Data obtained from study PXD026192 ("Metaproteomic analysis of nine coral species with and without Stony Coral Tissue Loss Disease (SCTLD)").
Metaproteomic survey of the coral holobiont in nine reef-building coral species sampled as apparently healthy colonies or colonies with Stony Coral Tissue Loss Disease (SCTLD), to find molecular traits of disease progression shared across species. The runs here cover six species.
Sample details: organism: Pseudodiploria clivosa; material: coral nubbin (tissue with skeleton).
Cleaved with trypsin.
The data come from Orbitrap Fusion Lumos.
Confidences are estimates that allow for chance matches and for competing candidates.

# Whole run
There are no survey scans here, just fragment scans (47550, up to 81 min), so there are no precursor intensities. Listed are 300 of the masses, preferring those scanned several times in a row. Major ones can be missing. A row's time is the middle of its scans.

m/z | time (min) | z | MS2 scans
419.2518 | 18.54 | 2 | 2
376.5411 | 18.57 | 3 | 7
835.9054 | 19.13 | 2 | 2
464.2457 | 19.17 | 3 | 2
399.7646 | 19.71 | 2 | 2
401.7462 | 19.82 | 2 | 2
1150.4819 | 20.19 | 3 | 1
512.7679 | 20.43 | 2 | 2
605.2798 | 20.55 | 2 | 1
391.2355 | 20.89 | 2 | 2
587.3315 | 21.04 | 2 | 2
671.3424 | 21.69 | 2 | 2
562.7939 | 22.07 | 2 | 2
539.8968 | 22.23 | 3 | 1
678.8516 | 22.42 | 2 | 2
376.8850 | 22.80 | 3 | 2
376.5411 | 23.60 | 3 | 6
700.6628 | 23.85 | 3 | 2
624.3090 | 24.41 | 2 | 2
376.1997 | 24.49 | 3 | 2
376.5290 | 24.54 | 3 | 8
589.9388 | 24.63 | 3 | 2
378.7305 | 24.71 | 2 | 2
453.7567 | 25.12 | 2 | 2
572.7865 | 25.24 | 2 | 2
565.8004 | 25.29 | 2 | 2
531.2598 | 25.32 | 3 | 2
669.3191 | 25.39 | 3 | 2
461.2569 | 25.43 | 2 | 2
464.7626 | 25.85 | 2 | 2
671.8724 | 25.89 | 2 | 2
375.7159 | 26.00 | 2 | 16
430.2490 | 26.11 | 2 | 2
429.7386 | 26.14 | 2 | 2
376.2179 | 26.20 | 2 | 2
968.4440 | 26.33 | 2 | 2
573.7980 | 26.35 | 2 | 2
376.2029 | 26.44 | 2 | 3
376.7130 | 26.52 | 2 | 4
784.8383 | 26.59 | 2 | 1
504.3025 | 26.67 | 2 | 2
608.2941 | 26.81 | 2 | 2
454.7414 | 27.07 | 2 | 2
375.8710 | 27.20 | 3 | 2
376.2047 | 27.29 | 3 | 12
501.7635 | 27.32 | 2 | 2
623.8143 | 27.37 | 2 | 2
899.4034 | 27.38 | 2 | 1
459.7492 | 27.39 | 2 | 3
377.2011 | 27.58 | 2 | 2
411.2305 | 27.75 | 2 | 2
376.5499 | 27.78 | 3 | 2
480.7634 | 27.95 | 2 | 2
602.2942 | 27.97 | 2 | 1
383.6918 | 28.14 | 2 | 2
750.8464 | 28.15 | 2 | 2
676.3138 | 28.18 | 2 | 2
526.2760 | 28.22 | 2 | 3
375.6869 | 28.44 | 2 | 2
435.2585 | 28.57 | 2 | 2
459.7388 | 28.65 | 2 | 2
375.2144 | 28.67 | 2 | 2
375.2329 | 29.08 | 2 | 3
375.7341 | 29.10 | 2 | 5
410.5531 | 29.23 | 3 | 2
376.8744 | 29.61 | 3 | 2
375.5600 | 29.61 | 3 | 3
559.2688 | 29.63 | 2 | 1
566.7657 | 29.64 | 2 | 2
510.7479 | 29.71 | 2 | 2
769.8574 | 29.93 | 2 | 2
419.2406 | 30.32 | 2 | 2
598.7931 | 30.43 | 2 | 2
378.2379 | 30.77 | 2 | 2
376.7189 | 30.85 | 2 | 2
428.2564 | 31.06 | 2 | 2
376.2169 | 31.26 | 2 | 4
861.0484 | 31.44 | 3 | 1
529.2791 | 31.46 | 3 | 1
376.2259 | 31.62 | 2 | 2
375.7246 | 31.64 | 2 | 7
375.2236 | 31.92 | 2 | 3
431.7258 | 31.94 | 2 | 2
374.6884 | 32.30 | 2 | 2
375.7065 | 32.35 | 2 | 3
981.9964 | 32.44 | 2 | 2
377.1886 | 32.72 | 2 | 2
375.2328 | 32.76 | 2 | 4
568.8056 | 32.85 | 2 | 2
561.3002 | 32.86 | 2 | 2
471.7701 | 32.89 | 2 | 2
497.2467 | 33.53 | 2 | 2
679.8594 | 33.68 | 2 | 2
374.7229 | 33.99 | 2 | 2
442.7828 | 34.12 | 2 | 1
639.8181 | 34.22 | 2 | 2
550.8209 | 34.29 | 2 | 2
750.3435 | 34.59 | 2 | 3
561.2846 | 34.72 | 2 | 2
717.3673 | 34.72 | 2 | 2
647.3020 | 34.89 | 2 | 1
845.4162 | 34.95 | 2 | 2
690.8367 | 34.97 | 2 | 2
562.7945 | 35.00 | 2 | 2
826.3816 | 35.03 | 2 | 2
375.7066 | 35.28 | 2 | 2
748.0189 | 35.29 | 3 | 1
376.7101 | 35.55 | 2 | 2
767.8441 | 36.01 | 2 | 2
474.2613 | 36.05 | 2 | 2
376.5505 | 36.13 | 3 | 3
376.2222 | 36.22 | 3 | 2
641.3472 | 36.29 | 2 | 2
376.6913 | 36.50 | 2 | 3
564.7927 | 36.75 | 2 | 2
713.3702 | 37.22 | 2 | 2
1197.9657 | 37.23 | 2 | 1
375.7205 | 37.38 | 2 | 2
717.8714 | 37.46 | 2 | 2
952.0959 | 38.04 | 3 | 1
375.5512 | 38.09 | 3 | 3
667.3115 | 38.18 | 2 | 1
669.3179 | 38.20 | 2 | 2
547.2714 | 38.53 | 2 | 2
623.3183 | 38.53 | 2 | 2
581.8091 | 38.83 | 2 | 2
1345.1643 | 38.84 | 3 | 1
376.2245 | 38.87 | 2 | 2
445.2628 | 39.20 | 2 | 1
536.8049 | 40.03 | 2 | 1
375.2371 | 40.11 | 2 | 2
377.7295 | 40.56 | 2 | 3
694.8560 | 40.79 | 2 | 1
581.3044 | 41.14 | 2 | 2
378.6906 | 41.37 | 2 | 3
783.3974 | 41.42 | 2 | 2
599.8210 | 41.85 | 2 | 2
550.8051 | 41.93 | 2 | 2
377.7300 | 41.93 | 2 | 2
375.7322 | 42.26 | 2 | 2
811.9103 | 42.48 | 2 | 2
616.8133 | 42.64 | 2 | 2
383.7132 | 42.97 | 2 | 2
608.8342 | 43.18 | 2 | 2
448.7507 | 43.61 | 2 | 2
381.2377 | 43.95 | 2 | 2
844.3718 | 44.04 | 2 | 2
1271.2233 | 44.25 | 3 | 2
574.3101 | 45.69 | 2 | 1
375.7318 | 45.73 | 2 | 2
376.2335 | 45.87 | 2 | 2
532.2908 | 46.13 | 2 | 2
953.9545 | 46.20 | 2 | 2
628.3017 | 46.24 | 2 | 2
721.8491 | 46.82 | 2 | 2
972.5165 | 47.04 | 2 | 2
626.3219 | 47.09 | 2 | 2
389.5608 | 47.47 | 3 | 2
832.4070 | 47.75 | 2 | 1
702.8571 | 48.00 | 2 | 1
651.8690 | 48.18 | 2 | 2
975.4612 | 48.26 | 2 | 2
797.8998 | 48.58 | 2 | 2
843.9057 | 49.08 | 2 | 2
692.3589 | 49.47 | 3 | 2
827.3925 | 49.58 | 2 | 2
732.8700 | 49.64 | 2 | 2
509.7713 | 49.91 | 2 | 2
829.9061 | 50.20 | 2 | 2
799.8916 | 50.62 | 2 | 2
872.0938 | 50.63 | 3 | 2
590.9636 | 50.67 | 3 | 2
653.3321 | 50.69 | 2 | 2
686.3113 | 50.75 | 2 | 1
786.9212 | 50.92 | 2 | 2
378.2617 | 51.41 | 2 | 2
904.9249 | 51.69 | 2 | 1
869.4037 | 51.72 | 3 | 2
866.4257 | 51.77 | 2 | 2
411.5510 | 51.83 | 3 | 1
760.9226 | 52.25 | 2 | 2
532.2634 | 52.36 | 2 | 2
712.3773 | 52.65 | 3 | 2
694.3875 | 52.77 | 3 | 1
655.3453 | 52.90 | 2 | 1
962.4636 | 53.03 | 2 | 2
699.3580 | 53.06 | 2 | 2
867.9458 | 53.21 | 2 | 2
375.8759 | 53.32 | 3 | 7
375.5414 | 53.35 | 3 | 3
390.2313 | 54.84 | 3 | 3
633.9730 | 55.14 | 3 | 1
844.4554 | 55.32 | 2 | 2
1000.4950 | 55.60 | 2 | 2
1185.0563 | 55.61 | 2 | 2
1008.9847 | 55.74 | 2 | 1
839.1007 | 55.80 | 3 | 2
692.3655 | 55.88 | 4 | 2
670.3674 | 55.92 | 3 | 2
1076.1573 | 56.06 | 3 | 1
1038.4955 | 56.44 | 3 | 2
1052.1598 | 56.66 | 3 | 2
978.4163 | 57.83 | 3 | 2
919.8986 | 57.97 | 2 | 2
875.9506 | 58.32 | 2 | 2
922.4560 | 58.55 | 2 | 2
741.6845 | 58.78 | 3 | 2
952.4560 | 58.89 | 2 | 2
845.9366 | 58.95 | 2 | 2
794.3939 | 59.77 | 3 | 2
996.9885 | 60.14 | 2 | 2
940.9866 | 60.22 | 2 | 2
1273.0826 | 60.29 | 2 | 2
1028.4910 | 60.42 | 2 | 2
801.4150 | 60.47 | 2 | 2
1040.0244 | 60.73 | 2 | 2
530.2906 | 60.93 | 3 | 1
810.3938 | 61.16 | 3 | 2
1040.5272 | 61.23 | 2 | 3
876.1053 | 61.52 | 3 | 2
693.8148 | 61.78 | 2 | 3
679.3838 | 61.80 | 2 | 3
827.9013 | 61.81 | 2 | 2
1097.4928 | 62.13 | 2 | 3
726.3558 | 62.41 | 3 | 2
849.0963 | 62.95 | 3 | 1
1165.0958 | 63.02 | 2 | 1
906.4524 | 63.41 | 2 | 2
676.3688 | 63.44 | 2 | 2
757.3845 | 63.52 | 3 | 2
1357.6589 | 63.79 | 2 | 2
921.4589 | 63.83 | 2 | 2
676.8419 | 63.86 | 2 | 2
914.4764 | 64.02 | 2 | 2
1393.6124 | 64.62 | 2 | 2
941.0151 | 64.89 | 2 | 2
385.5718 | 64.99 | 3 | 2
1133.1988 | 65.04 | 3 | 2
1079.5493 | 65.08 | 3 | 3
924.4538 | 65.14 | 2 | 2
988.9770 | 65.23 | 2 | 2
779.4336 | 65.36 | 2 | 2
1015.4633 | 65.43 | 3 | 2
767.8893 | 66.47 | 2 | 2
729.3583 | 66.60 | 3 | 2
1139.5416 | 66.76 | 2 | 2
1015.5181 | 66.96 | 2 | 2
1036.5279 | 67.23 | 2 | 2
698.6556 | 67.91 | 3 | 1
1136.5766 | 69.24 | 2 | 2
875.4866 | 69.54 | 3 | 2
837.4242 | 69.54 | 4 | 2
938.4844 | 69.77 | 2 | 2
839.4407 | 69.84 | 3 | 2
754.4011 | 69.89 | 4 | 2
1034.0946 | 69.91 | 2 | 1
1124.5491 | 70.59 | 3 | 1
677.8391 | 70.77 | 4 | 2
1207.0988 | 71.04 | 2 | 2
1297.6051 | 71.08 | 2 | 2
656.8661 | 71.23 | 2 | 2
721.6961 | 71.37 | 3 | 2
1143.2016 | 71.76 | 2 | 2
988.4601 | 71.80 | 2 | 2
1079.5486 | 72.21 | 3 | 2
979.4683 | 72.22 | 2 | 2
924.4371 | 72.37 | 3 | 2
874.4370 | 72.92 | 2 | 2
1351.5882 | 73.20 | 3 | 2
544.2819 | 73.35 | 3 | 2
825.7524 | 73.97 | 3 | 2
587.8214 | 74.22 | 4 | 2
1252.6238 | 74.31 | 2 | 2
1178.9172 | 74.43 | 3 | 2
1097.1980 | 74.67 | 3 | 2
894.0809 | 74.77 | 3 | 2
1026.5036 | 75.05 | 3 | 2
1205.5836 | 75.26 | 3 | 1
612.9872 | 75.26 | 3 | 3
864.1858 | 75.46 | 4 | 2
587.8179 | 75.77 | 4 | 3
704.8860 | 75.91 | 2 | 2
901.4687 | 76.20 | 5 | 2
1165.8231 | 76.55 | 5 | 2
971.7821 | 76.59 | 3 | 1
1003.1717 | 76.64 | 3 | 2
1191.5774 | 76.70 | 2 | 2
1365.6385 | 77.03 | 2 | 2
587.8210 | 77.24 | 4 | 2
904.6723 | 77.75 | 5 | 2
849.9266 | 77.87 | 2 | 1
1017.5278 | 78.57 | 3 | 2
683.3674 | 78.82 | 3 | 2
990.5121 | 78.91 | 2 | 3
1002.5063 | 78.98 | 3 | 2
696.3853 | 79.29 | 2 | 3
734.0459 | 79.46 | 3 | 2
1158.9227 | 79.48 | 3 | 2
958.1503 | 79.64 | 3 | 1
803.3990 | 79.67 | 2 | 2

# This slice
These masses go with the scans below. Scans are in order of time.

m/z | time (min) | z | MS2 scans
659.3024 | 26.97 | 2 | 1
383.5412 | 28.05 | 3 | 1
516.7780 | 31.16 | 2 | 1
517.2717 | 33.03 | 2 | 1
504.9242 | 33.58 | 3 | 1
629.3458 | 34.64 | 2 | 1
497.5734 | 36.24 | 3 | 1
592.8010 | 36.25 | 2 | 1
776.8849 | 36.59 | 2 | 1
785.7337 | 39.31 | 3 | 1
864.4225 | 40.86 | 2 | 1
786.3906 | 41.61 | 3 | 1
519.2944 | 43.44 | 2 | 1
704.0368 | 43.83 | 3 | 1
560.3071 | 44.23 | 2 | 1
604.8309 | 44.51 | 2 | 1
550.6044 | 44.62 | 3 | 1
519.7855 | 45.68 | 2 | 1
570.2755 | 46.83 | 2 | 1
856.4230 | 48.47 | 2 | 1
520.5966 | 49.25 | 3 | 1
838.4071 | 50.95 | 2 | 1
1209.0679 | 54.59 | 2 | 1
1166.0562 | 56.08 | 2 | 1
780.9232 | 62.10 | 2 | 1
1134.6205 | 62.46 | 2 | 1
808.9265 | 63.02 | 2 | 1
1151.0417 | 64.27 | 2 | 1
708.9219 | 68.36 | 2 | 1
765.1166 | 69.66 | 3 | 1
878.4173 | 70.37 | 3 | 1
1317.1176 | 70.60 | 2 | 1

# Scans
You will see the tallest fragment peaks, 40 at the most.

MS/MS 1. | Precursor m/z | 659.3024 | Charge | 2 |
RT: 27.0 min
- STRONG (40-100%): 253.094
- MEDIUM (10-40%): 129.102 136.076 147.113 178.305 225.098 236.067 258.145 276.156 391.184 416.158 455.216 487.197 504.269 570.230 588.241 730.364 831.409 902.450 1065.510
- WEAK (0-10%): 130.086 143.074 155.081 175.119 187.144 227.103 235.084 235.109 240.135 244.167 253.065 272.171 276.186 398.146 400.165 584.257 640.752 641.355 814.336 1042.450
Candidate peptides: {"N[+0.9840]HYATPEIN[+0.9840]EK": "near certain"}
What each peak is: 129.10 is y1-H2O; 130.09 is y1-NH3; 136.08 is imm Y; 147.11 is y1; 225.10 is a2; 227.10 is internal-PE; 235.08 is b2-H2O; 235.11 is internal-YA; 236.07 is b2-NH3; 253.09 is b2; 258.15 is y2-H2O; 276.16 is y2; 391.18 is y3; 398.15 is b3-H2O; 416.16 is b3; 455.22 is b8-H2O 2+; 487.20 is b4; 504.27 is y4; 570.23 is b5-H2O; 584.26 is internal-PEIN[+0.9840]E; 588.24 is b5; 730.36 is y6; 814.34 is b7; 831.41 is y7; 902.45 is y8; 1042.45 is b9; 1065.51 is y9

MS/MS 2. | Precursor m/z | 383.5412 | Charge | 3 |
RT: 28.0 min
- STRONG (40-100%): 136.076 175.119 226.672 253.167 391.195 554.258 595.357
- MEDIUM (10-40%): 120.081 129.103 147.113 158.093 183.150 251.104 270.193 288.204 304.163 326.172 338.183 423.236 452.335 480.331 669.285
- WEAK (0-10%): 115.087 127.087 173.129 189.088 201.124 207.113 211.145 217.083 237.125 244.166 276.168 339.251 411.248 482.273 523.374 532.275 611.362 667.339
Candidate peptides: {"LRPLDYSER": "near certain"}
What each peak is: 127.09 is b2-NH3 2+; 136.08 is imm Y; 158.09 is y1-NH3; 175.12 is y1; 183.15 is internal-PL-CO; 189.09 is internal-SE-CO; 211.15 is internal-PL; 217.08 is internal-SE; 251.10 is internal-YS; 253.17 is b2-NH3; 270.19 is b2; 304.16 is y2; 326.17 is internal-PLD; 339.25 is a3; 391.20 is y3; 452.34 is a4; 480.33 is b4; 482.27 is internal-RPLD; 554.26 is y4; 595.36 is b5; 669.29 is y5

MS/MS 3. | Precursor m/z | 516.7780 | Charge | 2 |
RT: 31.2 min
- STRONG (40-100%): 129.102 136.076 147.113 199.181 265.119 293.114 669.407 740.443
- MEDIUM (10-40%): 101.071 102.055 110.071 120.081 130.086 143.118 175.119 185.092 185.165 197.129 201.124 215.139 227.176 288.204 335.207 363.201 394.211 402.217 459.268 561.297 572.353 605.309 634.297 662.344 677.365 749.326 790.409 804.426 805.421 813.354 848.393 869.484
Candidate peptides: {"YEAPLVNAR": "near certain"}
What each peak is: 102.06 is imm E; 136.08 is imm Y; 175.12 is y1; 265.12 is a2; 293.11 is b2; 335.21 is y6 2+; 459.27 is y4; 572.35 is y5; 669.41 is y6; 740.44 is y7; 869.48 is y8

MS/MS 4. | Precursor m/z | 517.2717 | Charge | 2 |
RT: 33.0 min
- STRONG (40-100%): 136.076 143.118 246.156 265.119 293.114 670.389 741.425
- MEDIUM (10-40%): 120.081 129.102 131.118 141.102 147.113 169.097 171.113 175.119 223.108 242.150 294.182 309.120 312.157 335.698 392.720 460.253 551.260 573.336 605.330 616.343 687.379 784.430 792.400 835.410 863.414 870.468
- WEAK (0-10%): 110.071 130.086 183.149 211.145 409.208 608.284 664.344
Compared with scan 3, this peptide measures about 0.99 Da heavier. The peaks in common include that scan's b2 and y1. Moved by the same mass, divided by the ion's charge: that scan's y4 to 460.25, y5 to 573.34, y6 to 670.39, y6 2+ to 335.70, y7 to 741.43.
Candidate peptides: {"YEAPLVN[+0.9840]AR": "near certain"}
What each peak is: 136.08 is imm Y; 141.10 is internal-AP-CO; 169.10 is internal-AP; 175.12 is y1; 183.15 is internal-PL-CO; 211.15 is internal-PL; 246.16 is y2; 265.12 is a2; 293.11 is b2; 335.70 is y6 2+; 460.25 is y4; 573.34 is y5; 670.39 is y6; 741.43 is y7; 870.47 is y8

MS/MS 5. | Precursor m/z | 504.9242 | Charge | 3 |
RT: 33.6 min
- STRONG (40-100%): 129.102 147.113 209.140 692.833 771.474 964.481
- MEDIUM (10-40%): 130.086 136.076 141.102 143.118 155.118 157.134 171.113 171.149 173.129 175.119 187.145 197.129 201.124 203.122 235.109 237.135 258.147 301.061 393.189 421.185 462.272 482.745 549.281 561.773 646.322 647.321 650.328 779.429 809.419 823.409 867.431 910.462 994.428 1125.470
Candidate peptides: {"KPADHPPYSEMIK": "very likely"}
What each peak is: 129.10 is y1-H2O; 130.09 is y1-NH3; 136.08 is imm Y; 147.11 is y1; 421.19 is internal-PADH; 482.75 is y8 2+; 549.28 is b5; 561.77 is b10 2+; 692.83 is y12 2+; 867.43 is y7; 964.48 is y8

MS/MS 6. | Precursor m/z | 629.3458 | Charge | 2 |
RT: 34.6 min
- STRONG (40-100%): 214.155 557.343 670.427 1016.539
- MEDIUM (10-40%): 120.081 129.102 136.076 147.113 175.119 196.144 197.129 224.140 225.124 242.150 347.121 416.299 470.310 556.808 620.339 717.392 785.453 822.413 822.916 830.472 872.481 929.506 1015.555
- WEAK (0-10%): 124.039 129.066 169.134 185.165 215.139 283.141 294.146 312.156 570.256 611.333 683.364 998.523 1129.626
Candidate peptides: {"QLSGSN[+0.9840]ISPVVR": "near certain"}
What each peak is: 169.13 is internal-PV-CO; 175.12 is y1; 197.13 is internal-PV; 214.16 is a2; 224.14 is b2-H2O; 225.12 is b2-NH3; 242.15 is b2; 312.16 is b3-NH3; 347.12 is internal-SGSN[+0.9840]; 470.31 is y4; 556.81 is y11-NH3 2+; 557.34 is y5; 570.26 is b6-H2O; 620.34 is precursor-H2O 2+; 670.43 is y6; 785.45 is y7; 872.48 is y8; 929.51 is y9; 998.52 is y10-H2O; 1016.54 is y10; 1129.63 is y11

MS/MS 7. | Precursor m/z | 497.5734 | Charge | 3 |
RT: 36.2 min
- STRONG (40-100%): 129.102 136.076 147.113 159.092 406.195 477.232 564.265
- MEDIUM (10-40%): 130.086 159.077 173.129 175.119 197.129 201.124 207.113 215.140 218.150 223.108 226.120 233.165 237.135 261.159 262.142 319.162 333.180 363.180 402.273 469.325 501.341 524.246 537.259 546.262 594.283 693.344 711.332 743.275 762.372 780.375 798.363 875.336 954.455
Candidate peptides: {"GGWVHGVSFSASGN[+0.9840]K": "near certain"}
What each peak is: 129.10 is y1-H2O; 130.09 is y1-NH3; 147.11 is y1; 159.08 is internal-SA; 159.09 is imm W; 237.14 is internal-VH; 262.14 is y2; 319.16 is y3; 406.20 is y4; 477.23 is y5; 537.26 is b5; 546.26 is y11 2+; 564.27 is y6; 594.28 is b6; 693.34 is b7; 711.33 is y7; 762.37 is b8-H2O; 780.38 is b8; 798.36 is y8; 954.46 is y10

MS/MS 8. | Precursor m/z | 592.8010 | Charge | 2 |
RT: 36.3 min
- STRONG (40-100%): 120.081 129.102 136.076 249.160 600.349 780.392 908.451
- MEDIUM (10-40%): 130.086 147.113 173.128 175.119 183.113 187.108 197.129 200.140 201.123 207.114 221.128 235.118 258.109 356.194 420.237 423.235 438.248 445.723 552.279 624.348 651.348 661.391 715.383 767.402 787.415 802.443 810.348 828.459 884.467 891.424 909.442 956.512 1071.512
Candidate peptides: {"LYQEVETFR": "near certain"}
What each peak is: 120.08 is imm F; 136.08 is imm Y; 175.12 is y1; 249.16 is a2; 258.11 is internal-QE; 423.24 is y3; 445.72 is y7-H2O 2+; 552.28 is y4; 651.35 is y5; 780.39 is y6; 891.42 is y7-NH3; 908.45 is y7; 1071.51 is y8

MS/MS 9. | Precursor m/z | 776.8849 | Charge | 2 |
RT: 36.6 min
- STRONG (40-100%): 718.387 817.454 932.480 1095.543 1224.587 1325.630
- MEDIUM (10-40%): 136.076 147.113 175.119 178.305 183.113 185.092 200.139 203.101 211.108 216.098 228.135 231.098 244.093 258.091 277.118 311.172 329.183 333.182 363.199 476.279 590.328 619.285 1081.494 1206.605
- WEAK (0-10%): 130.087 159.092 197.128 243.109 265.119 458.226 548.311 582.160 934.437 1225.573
Candidate peptides: {"LNTEYDVQNISSR[+14.0157]": "toss-up"}
What each peak is: 136.08 is imm Y; 200.14 is a2; 203.10 is internal-TE-CO; 211.11 is b2-NH3; 216.10 is internal-NT; 228.14 is b2; 231.10 is internal-TE; 243.11 is internal-QN; 311.17 is b3-H2O; 329.18 is b3; 363.20 is y3; 458.23 is b4; 476.28 is y4; 590.33 is y5; 718.39 is y6; 817.45 is y7; 932.48 is y8; 1095.54 is y9; 1224.59 is y10; 1325.63 is y11

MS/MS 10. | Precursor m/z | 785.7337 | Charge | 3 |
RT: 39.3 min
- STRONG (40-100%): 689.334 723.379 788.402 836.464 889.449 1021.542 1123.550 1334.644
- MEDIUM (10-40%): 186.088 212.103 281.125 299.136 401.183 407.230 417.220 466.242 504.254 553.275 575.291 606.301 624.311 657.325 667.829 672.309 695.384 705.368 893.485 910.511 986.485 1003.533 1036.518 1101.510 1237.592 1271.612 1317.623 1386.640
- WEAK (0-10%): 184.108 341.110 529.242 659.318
Candidate peptides: {"GTGLHSAVLGQPNSFTVNASNAGR": "near certain"}
What each peak is: 184.11 is internal-PN-CO; 186.09 is internal-GQ; 212.10 is internal-PN; 281.13 is internal-PNS-H2O; 299.14 is internal-PNS; 417.22 is y4; 466.24 is b5; 504.25 is y5; 553.28 is b6; 575.29 is y6; 606.30 is b7-H2O; 624.31 is b7; 659.32 is y13-NH3 2+; 667.83 is y13 2+; 672.31 is y7-NH3; 689.33 is y7; 695.38 is a8; 705.37 is b8-H2O; 723.38 is b8; 788.40 is y8; 836.46 is b9; 889.45 is y9; 893.49 is b10; 1003.53 is b11-H2O; 1021.54 is b11; 1036.52 is y10; 1123.55 is y11; 1237.59 is y12; 1317.62 is y13-NH3; 1334.64 is y13

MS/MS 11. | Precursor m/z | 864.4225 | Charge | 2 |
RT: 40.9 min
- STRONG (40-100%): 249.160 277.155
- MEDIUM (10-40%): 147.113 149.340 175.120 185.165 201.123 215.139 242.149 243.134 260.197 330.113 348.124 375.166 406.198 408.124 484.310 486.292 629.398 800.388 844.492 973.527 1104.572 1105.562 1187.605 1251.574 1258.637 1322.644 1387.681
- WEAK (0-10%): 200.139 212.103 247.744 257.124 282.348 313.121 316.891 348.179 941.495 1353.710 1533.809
Candidate peptides: {"YLEAM[+15.9949]MESQQQLIK": "very likely"}
What each peak is: 147.11 is y1; 215.14 is internal-LE-CO; 242.15 is internal-QL; 243.13 is internal-LE; 249.16 is a2; 257.12 is internal-QQ; 260.20 is y2; 277.16 is b2; 330.11 is internal-EAM[+15.9949]-H2O; 348.12 is internal-EAM[+15.9949]; 406.20 is b3; 408.12 is internal-M[+15.9949]ME; 484.31 is y4-NH3; 629.40 is y5; 844.49 is y7; 973.53 is y8; 1104.57 is y9; 1187.61 is y10-CH4SO; 1322.64 is y11; 1387.68 is y12-CH4SO

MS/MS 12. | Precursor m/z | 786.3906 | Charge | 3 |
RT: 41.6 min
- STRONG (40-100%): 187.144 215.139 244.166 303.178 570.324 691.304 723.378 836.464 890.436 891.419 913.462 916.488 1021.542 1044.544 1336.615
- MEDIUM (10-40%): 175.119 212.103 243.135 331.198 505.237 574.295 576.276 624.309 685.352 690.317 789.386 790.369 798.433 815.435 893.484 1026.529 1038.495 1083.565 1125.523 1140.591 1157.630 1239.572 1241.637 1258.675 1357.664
Against scan 10, the neutral mass is about 1.97 Da heavier. Shared peaks include scan 10's b7, b8, b9, b10 and b11. Moved by the same mass: that scan's y7 to 691.30, y8 to 790.37, y9 to 891.42, y10 to 1038.50, y11 to 1125.52.
Candidate peptides: {"GTGLHSAVLGQPNSFTVN[+0.9840]ASN[+0.9840]AGR": "very likely"}
What each peak is: 175.12 is y1; 212.10 is internal-PN; 303.18 is y3; 505.24 is y5; 576.28 is y6; 624.31 is b7; 691.30 is y7; 723.38 is b8; 790.37 is y8; 836.46 is b9; 891.42 is y9; 893.48 is b10; 1021.54 is b11; 1038.50 is y10; 1125.52 is y11; 1239.57 is y12; 1336.62 is y13

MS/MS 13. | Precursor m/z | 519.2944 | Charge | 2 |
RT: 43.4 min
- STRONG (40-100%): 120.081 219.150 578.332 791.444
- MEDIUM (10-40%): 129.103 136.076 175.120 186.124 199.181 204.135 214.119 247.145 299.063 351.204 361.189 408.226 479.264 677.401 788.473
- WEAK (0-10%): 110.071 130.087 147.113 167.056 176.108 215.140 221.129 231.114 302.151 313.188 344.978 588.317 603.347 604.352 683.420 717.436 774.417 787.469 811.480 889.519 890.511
Candidate peptides: {"FVNVVAGFGK": "near certain"}
What each peak is: 120.08 is imm F; 129.10 is y1-H2O; 130.09 is y1-NH3; 147.11 is y1; 186.12 is y2-H2O; 204.14 is y2; 214.12 is internal-VN; 219.15 is a2; 247.15 is b2; 313.19 is internal-VNV; 351.20 is y3; 361.19 is b3; 408.23 is y4; 479.26 is y5; 578.33 is y6; 677.40 is y7; 774.42 is y8-NH3; 791.44 is y8; 890.51 is y9

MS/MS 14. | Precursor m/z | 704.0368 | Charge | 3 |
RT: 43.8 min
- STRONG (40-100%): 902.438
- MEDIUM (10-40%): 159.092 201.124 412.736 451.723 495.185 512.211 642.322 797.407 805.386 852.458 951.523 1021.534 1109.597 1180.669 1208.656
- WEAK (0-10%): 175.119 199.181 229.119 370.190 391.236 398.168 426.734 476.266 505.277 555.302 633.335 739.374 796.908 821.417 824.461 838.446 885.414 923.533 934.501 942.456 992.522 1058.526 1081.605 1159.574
Candidate peptides: {"IQREDPLVTGVPGN[+0.9840]QNPFK": "very likely"}
What each peak is: 201.12 is internal-VT; 370.19 is b6 2+; 391.24 is y3; 398.17 is internal-PGN[+0.9840]Q; 426.73 is b7 2+; 451.72 is y8 2+; 476.27 is b8 2+; 505.28 is y4; 512.21 is internal-PGN[+0.9840]QN; 555.30 is b10 2+; 633.34 is y5; 642.32 is b5; 739.37 is b6; 805.39 is y7; 824.46 is a7; 852.46 is b7; 885.41 is y8-NH3; 902.44 is y8; 923.53 is a8; 934.50 is b8-NH3; 951.52 is b8; 1058.53 is y10; 1081.61 is a10; 1109.60 is b10; 1159.57 is y11; 1180.67 is a11; 1208.66 is b11

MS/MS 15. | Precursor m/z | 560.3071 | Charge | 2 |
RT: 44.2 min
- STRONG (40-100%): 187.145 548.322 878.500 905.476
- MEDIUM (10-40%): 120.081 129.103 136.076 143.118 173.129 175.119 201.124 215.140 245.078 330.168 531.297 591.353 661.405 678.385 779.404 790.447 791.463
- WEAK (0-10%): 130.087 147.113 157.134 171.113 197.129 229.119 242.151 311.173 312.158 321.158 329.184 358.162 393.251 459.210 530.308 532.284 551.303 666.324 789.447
Candidate peptides: {"TLDEIPLYR": "near certain"}
What each peak is: 136.08 is imm Y; 175.12 is y1; 187.15 is a2; 197.13 is b2-H2O; 201.12 is internal-LD-CO; 215.14 is b2; 229.12 is internal-LD; 245.08 is internal-DE; 312.16 is b3-H2O; 321.16 is y2-NH3; 330.17 is b3; 358.16 is internal-LDE; 459.21 is b4; 530.31 is y4-H2O; 531.30 is y4-NH3; 548.32 is y4; 551.30 is precursor-H2O 2+; 661.41 is y5; 790.45 is y6; 905.48 is y7

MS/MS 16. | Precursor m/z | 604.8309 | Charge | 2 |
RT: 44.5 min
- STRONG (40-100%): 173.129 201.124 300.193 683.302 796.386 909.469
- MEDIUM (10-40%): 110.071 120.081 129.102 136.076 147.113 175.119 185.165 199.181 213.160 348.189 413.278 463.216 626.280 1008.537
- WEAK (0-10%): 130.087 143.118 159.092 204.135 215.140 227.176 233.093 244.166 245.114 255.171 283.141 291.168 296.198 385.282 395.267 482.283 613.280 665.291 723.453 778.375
Candidate peptides: {"SIVLLGYDGSGK": "near certain"}
What each peak is: 129.10 is y1-H2O; 130.09 is y1-NH3; 136.08 is imm Y; 147.11 is y1; 173.13 is a2; 185.17 is internal-IV-CO; 199.18 is internal-LL-CO; 201.12 is b2; 204.14 is y2; 213.16 is internal-IV; 227.18 is internal-LL; 291.17 is y3; 300.19 is b3; 348.19 is y4; 385.28 is a4; 395.27 is b4-H2O; 413.28 is b4; 463.22 is y5; 626.28 is y6; 665.29 is y7-H2O; 683.30 is y7; 778.38 is y8-H2O; 796.39 is y8; 909.47 is y9; 1008.54 is y10

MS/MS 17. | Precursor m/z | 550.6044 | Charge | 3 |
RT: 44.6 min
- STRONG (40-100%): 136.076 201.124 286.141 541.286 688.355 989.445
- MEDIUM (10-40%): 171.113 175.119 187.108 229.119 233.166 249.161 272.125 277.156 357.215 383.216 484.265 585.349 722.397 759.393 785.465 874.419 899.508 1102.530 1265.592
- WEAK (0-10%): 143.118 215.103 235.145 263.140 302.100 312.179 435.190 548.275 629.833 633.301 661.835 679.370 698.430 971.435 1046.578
Candidate peptides: {"LGDIYVN[+0.9840]DAFGTAHR": "near certain"}
What each peak is: 136.08 is imm Y; 143.12 is a2; 171.11 is b2; 175.12 is y1; 187.11 is internal-VN[+0.9840]-CO; 201.12 is internal-DI-CO; 215.10 is internal-VN[+0.9840]; 229.12 is internal-DI; 235.15 is internal-YV-CO; 249.16 is internal-IY-CO; 263.14 is internal-YV; 277.16 is internal-IY; 286.14 is b3; 302.10 is internal-N[+0.9840]DA; 312.18 is y2; 383.22 is y3; 484.27 is y4; 541.29 is y5; 688.36 is y6; 759.39 is y7; 874.42 is y8; 971.44 is y9-H2O; 989.45 is y9

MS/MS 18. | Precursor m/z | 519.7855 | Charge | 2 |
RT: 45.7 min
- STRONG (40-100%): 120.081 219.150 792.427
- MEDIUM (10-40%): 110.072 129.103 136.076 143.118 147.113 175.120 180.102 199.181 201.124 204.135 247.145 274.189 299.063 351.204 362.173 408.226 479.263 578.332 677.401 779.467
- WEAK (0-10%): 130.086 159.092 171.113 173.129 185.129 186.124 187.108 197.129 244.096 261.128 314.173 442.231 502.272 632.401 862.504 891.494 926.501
Compared with scan 13, this peptide measures about 0.98 Da heavier. Recurring here: that scan's b2, y1, y2, y3, y4, y5, y6 and y7. Shifted by that mass: scan 13's b3 to 362.17, y8 to 792.43, y9 to 891.49.
Candidate peptides: {"FVN[+0.9840]VVAGFGK": "near certain"}
What each peak is: 120.08 is imm F; 129.10 is y1-H2O; 130.09 is y1-NH3; 143.12 is internal-VA-CO; 147.11 is y1; 171.11 is internal-VA; 186.12 is y2-H2O; 187.11 is y2-NH3; 204.14 is y2; 219.15 is a2; 247.15 is b2; 314.17 is internal-VN[+0.9840]V; 351.20 is y3; 362.17 is b3; 408.23 is y4; 479.26 is y5; 578.33 is y6; 677.40 is y7; 792.43 is y8; 891.49 is y9

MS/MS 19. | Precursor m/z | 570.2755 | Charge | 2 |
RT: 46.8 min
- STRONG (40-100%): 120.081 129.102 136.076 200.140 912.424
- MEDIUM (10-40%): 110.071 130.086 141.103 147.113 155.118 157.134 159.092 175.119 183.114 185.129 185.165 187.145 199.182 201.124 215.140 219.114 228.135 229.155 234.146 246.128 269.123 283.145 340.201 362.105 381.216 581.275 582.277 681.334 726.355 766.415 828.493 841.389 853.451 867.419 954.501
Candidate peptides: {"NLADMDVFSK": "near certain"}
What each peak is: 120.08 is imm F; 129.10 is y1-H2O; 130.09 is y1-NH3; 147.11 is y1; 200.14 is a2; 228.14 is b2; 234.15 is y2; 362.11 is internal-DMD; 381.22 is y3; 726.36 is y6; 841.39 is y7; 912.42 is y8

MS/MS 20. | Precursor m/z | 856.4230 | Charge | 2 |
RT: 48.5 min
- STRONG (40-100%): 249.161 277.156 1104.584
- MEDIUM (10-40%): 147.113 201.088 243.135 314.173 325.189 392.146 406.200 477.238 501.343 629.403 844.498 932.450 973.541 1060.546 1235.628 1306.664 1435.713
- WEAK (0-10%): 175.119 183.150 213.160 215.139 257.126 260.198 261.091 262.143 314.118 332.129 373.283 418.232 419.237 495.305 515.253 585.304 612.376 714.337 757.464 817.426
Compared with scan 11, this peptide measures about 16.00 Da lighter. Shared peaks include that scan's b2, b3, y1, y2, y5, y7, y8 and y9. Shifted by that mass: that scan's y11 to 1306.66.
Candidate peptides: {"YLEAMMESQQQLIK": "near certain"}
What each peak is: 147.11 is y1; 201.09 is internal-EA; 215.14 is internal-LE-CO; 243.14 is internal-LE; 249.16 is a2; 257.13 is internal-QQ; 260.20 is y2; 261.09 is internal-ME; 277.16 is b2; 314.12 is internal-EAM-H2O; 314.17 is internal-LEA; 332.13 is internal-EAM; 373.28 is y3; 406.20 is b3; 477.24 is b4; 501.34 is y4; 612.38 is y5-NH3; 629.40 is y5; 757.46 is y6; 844.50 is y7; 973.54 is y8; 1104.58 is y9; 1235.63 is y10; 1306.66 is y11; 1435.71 is y12

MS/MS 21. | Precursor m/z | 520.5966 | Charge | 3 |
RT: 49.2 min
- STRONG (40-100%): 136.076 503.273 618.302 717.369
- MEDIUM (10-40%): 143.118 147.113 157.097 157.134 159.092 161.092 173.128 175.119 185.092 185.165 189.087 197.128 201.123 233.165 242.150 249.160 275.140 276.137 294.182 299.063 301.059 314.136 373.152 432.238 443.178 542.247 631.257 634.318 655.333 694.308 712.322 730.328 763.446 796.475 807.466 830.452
Candidate peptides: {"TSPSEEVIVDAWAR": "near certain"}
What each peak is: 157.10 is internal-SP-CO; 159.09 is imm W; 161.09 is a2; 175.12 is y1; 185.09 is internal-SP; 189.09 is b2; 314.14 is internal-PSE; 373.15 is internal-DAW; 432.24 is y3; 443.18 is internal-PSEE; 503.27 is y4; 542.25 is internal-PSEEV; 618.30 is y5; 631.26 is b6; 655.33 is internal-PSEEVI; 712.32 is b7-H2O; 717.37 is y6; 730.33 is b7; 830.45 is y7

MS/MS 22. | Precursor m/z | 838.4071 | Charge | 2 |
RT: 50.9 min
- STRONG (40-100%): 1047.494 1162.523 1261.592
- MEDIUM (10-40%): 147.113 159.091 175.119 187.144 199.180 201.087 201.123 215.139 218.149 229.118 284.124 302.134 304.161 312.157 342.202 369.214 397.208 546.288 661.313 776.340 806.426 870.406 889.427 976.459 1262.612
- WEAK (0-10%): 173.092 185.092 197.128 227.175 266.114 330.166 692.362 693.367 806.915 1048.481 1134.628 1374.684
Candidate peptides: unidentified

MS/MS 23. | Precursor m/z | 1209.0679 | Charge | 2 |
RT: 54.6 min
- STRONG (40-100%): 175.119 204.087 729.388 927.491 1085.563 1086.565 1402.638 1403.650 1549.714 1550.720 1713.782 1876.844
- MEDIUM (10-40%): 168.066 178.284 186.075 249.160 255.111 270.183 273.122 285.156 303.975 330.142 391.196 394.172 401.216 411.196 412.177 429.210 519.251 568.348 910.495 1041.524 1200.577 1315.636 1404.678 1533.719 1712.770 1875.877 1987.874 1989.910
Candidate peptides: {"GSQGVIYYFGDDGTPMPLQTN[+0.9840]R": "very likely"}
What each peak is: 175.12 is y1; 255.11 is b3-H2O; 270.18 is internal-GVI; 273.12 is b3; 285.16 is internal-QGV; 330.14 is b4; 391.20 is y3; 401.22 is a5; 411.20 is b5-H2O; 412.18 is b5-NH3; 429.21 is b5; 519.25 is y4; 729.39 is y6; 1402.64 is y13; 1403.65 is y13 iso1; 1549.71 is y14; 1712.77 is y15; 1713.78 is y15 iso1

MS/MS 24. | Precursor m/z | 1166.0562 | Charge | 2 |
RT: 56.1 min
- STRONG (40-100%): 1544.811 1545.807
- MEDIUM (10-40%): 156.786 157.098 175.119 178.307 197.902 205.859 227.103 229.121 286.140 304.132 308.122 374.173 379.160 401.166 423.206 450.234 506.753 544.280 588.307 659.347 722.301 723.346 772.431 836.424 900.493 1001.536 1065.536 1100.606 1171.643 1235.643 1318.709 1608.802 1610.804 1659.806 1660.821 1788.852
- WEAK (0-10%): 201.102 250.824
Candidate peptides: {"ASYGVEDPEFAVTQLAQTTM[+15.9949]R as its M+1 isotope": "very likely"}
What each peak is: 175.12 is y1; 286.14 is internal-GVE; 304.13 is b3-H2O; 308.12 is internal-SYG; 374.17 is internal-PEF; 379.16 is b4; 401.17 is internal-GVED; 423.21 is y3; 544.28 is internal-PEFAV; 588.31 is y5-CH4SO; 659.35 is y6-CH4SO; 722.30 is b7; 723.35 is y6; 772.43 is y7-CH4SO; 836.42 is y7; 900.49 is y8-CH4SO; 1001.54 is y9-CH4SO; 1065.54 is y9; 1100.61 is y10-CH4SO; 1171.64 is y11-CH4SO; 1235.64 is y11; 1318.71 is y12-CH4SO; 1544.81 is y14-CH4SO; 1545.81 is y14-CH4SO iso1; 1608.80 is y14; 1788.85 is b17-H2O

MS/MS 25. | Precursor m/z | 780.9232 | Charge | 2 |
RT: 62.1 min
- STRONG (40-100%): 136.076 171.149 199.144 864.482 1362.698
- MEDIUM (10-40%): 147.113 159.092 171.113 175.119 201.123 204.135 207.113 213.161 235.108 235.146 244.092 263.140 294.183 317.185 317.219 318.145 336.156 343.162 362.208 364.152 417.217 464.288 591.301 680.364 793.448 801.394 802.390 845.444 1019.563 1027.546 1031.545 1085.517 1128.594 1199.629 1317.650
Candidate peptides: {"VVYATYALSEFLGK": "near certain"}
What each peak is: 136.08 is imm Y; 147.11 is y1; 171.11 is internal-LG; 171.15 is a2; 199.14 is b2; 201.12 is internal-LS; 204.14 is y2; 207.11 is internal-YA-CO; 235.11 is internal-YA; 235.15 is internal-VY-CO; 263.14 is internal-VY; 317.22 is y3; 318.15 is internal-YAT-H2O; 336.16 is internal-YAT; 362.21 is b3; 364.15 is internal-SEF; 464.29 is y4; 680.36 is y6; 793.45 is y7; 864.48 is y8; 1027.55 is y9; 1128.59 is y10; 1199.63 is y11; 1362.70 is y12

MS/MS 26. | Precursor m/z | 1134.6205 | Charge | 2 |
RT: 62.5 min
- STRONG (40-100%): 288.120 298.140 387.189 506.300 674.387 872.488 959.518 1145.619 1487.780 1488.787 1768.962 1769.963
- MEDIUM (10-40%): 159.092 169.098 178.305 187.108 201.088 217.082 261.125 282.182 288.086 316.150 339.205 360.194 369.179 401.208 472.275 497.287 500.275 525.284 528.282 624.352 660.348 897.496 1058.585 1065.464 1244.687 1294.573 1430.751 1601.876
Candidate peptides: {"VSEAIPALGWVSVSPTPAPYVK": "near certain"}
What each peak is: 159.09 is imm W; 169.10 is b2-H2O; 187.11 is b2; 201.09 is internal-EA; 217.08 is internal-SE; 261.13 is internal-PY; 282.18 is internal-AIP; 288.12 is internal-SEA; 298.14 is b3-H2O; 316.15 is b3; 339.21 is internal-PALG; 360.19 is internal-PYV; 369.18 is b4-H2O; 387.19 is b4; 472.28 is a5; 500.28 is b5; 506.30 is y4; 525.28 is internal-PALGW; 528.28 is internal-PAPYV; 624.35 is internal-PALGWV; 674.39 is y6; 872.49 is y8; 959.52 is y9; 1058.59 is y10; 1145.62 is y11; 1244.69 is y12; 1487.78 is y14; 1488.79 is y14 iso1; 1768.96 is y17; 1769.96 is y17 iso1

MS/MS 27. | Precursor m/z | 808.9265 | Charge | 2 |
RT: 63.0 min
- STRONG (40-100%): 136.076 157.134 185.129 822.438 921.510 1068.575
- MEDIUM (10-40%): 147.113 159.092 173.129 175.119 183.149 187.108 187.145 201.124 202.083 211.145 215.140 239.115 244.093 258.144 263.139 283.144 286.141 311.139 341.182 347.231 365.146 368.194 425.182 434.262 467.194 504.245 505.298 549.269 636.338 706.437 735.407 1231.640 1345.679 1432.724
Candidate peptides: {"AISNYFVSVMASSLK": "near certain"}
What each peak is: 136.08 is imm Y; 147.11 is y1; 157.13 is a2; 173.13 is internal-IS-CO; 185.13 is b2; 187.11 is internal-VS; 201.12 is internal-IS; 202.08 is internal-SN; 283.14 is internal-YF-CO; 311.14 is internal-YF; 347.23 is y3; 365.15 is internal-SNY; 368.19 is b4-H2O; 425.18 is internal-NYF; 434.26 is y4; 505.30 is y5; 549.27 is b5; 636.34 is y6; 735.41 is y7; 822.44 is y8; 921.51 is y9; 1068.58 is y10; 1231.64 is y11; 1345.68 is y12; 1432.72 is y13

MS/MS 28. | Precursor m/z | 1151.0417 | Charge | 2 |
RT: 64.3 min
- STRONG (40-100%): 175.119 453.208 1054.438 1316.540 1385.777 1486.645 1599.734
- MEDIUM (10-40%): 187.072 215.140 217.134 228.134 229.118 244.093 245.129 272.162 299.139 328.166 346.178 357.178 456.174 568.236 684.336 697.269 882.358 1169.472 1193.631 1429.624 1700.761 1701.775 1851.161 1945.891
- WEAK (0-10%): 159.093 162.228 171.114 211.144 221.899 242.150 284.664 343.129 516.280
Candidate peptides: {"IGGEPFTLGLFDTAGQEDYDR": "near certain"}
What each peak is: 171.11 is b2; 175.12 is y1; 187.07 is internal-GE; 215.14 is internal-TL; 217.13 is internal-PF-CO; 228.13 is b3; 244.09 is internal-GGE; 245.13 is internal-PF; 272.16 is internal-TLG; 328.17 is internal-PFT-H2O; 346.18 is internal-PFT; 357.18 is b4; 453.21 is y3; 516.28 is internal-PFTLG; 568.24 is y4; 684.34 is b7-H2O; 882.36 is y7; 1054.44 is y9; 1169.47 is y10; 1316.54 is y11; 1429.62 is y12; 1486.65 is y13; 1599.73 is y14

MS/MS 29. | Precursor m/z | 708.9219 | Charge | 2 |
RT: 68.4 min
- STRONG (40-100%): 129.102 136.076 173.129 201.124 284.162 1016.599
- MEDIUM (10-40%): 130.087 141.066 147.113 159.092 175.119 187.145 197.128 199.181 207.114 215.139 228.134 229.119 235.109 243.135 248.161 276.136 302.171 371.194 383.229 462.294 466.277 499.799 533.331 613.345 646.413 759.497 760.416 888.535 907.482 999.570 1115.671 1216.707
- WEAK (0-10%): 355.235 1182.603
Candidate peptides: {"SITVQELLATLTK": "near certain"}
What each peak is: 129.10 is y1-H2O; 130.09 is y1-NH3; 147.11 is y1; 173.13 is a2; 187.15 is internal-IT-CO; 197.13 is internal-IT-H2O; 201.12 is b2; 215.14 is internal-IT; 228.13 is internal-VQ; 243.14 is internal-EL; 248.16 is y2; 284.16 is b3-H2O; 302.17 is b3; 371.19 is internal-QEL; 383.23 is b4-H2O; 462.29 is y4; 499.80 is y9-H2O 2+; 533.33 is y5; 646.41 is y6; 759.50 is y7; 888.54 is y8; 999.57 is y9-NH3; 1016.60 is y9; 1115.67 is y10; 1216.71 is y11

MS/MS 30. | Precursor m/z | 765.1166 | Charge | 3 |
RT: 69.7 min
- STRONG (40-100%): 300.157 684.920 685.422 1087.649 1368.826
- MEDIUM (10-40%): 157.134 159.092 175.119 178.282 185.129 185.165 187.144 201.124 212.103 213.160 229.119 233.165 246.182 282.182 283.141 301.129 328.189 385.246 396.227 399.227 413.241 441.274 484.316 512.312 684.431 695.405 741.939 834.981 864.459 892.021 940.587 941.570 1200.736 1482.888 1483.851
Candidate peptides: {"LADLVLWNPALFGAKPEIVVK": "near certain"}
What each peak is: 157.13 is a2; 159.09 is imm W; 185.13 is b2; 185.17 is internal-LV-CO; 201.12 is internal-DL-CO; 212.10 is internal-NP; 213.16 is internal-LV; 229.12 is internal-DL; 246.18 is y2; 282.18 is internal-PAL; 283.14 is internal-NPA; 300.16 is b3; 301.13 is internal-WN; 328.19 is internal-DLV; 385.25 is a4; 396.23 is internal-NPAL; 399.23 is internal-ADLV; 413.24 is b4; 441.27 is internal-DLVL; 484.32 is a5; 512.31 is b5; 684.43 is y6; 684.92 is y13 2+; 685.42 is y13 2+ iso1; 741.94 is y14 2+; 834.98 is y15 2+; 940.59 is y9; 1087.65 is y10; 1200.74 is y11; 1368.83 is y13; 1482.89 is y14

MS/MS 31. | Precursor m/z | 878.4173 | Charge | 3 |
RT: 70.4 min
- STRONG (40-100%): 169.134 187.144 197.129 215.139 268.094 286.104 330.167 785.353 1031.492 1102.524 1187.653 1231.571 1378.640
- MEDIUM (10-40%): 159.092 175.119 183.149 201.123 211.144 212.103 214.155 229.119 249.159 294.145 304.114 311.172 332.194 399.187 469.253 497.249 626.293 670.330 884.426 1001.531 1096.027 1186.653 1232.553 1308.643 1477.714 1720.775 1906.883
Candidate peptides: {"DSTLNPVWNEVFEAFVDNSHGQK": "near certain"}
What each peak is: 159.09 is imm W; 169.13 is internal-PV-CO; 187.14 is internal-TL-CO; 197.13 is internal-PV; 201.12 is internal-EV-CO; 212.10 is internal-NP; 215.14 is internal-TL; 229.12 is internal-EV; 286.10 is b3-H2O; 304.11 is b3; 311.17 is internal-NPV; 332.19 is y3; 399.19 is b4-H2O; 469.25 is y4; 497.25 is internal-NPVW; 626.29 is internal-PVWNE; 670.33 is y6; 785.35 is y7; 884.43 is y8; 1031.49 is y9; 1102.52 is y10; 1231.57 is y11; 1378.64 is y12; 1477.71 is y13; 1720.78 is y15; 1906.88 is y16

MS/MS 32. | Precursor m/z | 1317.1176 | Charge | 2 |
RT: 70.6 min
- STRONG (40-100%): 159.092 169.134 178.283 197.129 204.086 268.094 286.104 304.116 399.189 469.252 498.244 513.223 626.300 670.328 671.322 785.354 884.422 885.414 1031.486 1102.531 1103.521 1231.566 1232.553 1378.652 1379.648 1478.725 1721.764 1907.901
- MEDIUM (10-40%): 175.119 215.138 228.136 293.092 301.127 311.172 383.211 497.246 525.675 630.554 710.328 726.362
The same neutral mass as scan 31, in a different charge state and at about the same time. Recurring here: that scan's y4, y6, y7, y8, y9, y10, y11 and y12.
Candidate peptides: {"DSTLNPVWNEVFEAFVDNSHGQK": "very likely"}
What each peak is: 159.09 is imm W; 169.13 is internal-PV-CO; 197.13 is internal-PV; 215.14 is internal-TL; 228.14 is internal-LN; 286.10 is b3-H2O; 301.13 is internal-WN; 304.12 is b3; 311.17 is internal-NPV; 399.19 is b4-H2O; 469.25 is y4; 513.22 is b5-H2O; 670.33 is y6; 710.33 is b7-NH3; 785.35 is y7; 884.42 is y8; 1031.49 is y9; 1102.53 is y10; 1231.57 is y11; 1378.65 is y12; 1379.65 is y12 iso1

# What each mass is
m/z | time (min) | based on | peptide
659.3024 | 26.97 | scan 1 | N[+0.9840]HYATPEIN[+0.9840]EK
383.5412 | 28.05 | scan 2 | LRPLDYSER
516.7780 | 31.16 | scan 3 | YEAPLVNAR
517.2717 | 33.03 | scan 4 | YEAPLVN[+0.9840]AR
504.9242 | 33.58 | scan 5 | KPADHPPYSEMIK
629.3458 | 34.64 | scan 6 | QLSGSN[+0.9840]ISPVVR
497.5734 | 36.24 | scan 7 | GGWVHGVSFSASGN[+0.9840]K
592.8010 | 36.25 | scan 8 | LYQEVETFR
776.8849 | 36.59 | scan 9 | LNTEYDVQNISSR[+14.0157] (only a guess)
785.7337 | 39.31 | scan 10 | GTGLHSAVLGQPNSFTVNASNAGR
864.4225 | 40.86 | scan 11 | YLEAM[+15.9949]MESQQQLIK
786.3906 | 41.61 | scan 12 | GTGLHSAVLGQPNSFTVN[+0.9840]ASN[+0.9840]AGR
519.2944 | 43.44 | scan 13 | FVNVVAGFGK
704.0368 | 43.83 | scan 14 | IQREDPLVTGVPGN[+0.9840]QNPFK
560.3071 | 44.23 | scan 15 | TLDEIPLYR
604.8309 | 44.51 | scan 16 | SIVLLGYDGSGK
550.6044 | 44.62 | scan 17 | LGDIYVN[+0.9840]DAFGTAHR
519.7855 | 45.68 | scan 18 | FVN[+0.9840]VVAGFGK
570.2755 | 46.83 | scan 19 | NLADMDVFSK
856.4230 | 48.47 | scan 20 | YLEAMMESQQQLIK
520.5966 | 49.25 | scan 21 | TSPSEEVIVDAWAR
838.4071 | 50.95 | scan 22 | unknown
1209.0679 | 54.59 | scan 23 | GSQGVIYYFGDDGTPMPLQTN[+0.9840]R
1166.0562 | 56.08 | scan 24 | ASYGVEDPEFAVTQLAQTTM[+15.9949]R as its M+1 isotope
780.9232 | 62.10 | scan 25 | VVYATYALSEFLGK
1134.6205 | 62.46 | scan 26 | VSEAIPALGWVSVSPTPAPYVK
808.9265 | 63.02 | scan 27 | AISNYFVSVMASSLK
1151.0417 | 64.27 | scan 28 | IGGEPFTLGLFDTAGQEDYDR
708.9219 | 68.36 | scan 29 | SITVQELLATLTK
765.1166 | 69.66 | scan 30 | LADLVLWNPALFGAKPEIVVK
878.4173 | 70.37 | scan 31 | DSTLNPVWNEVFEAFVDNSHGQK
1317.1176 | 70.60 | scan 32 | DSTLNPVWNEVFEAFVDNSHGQK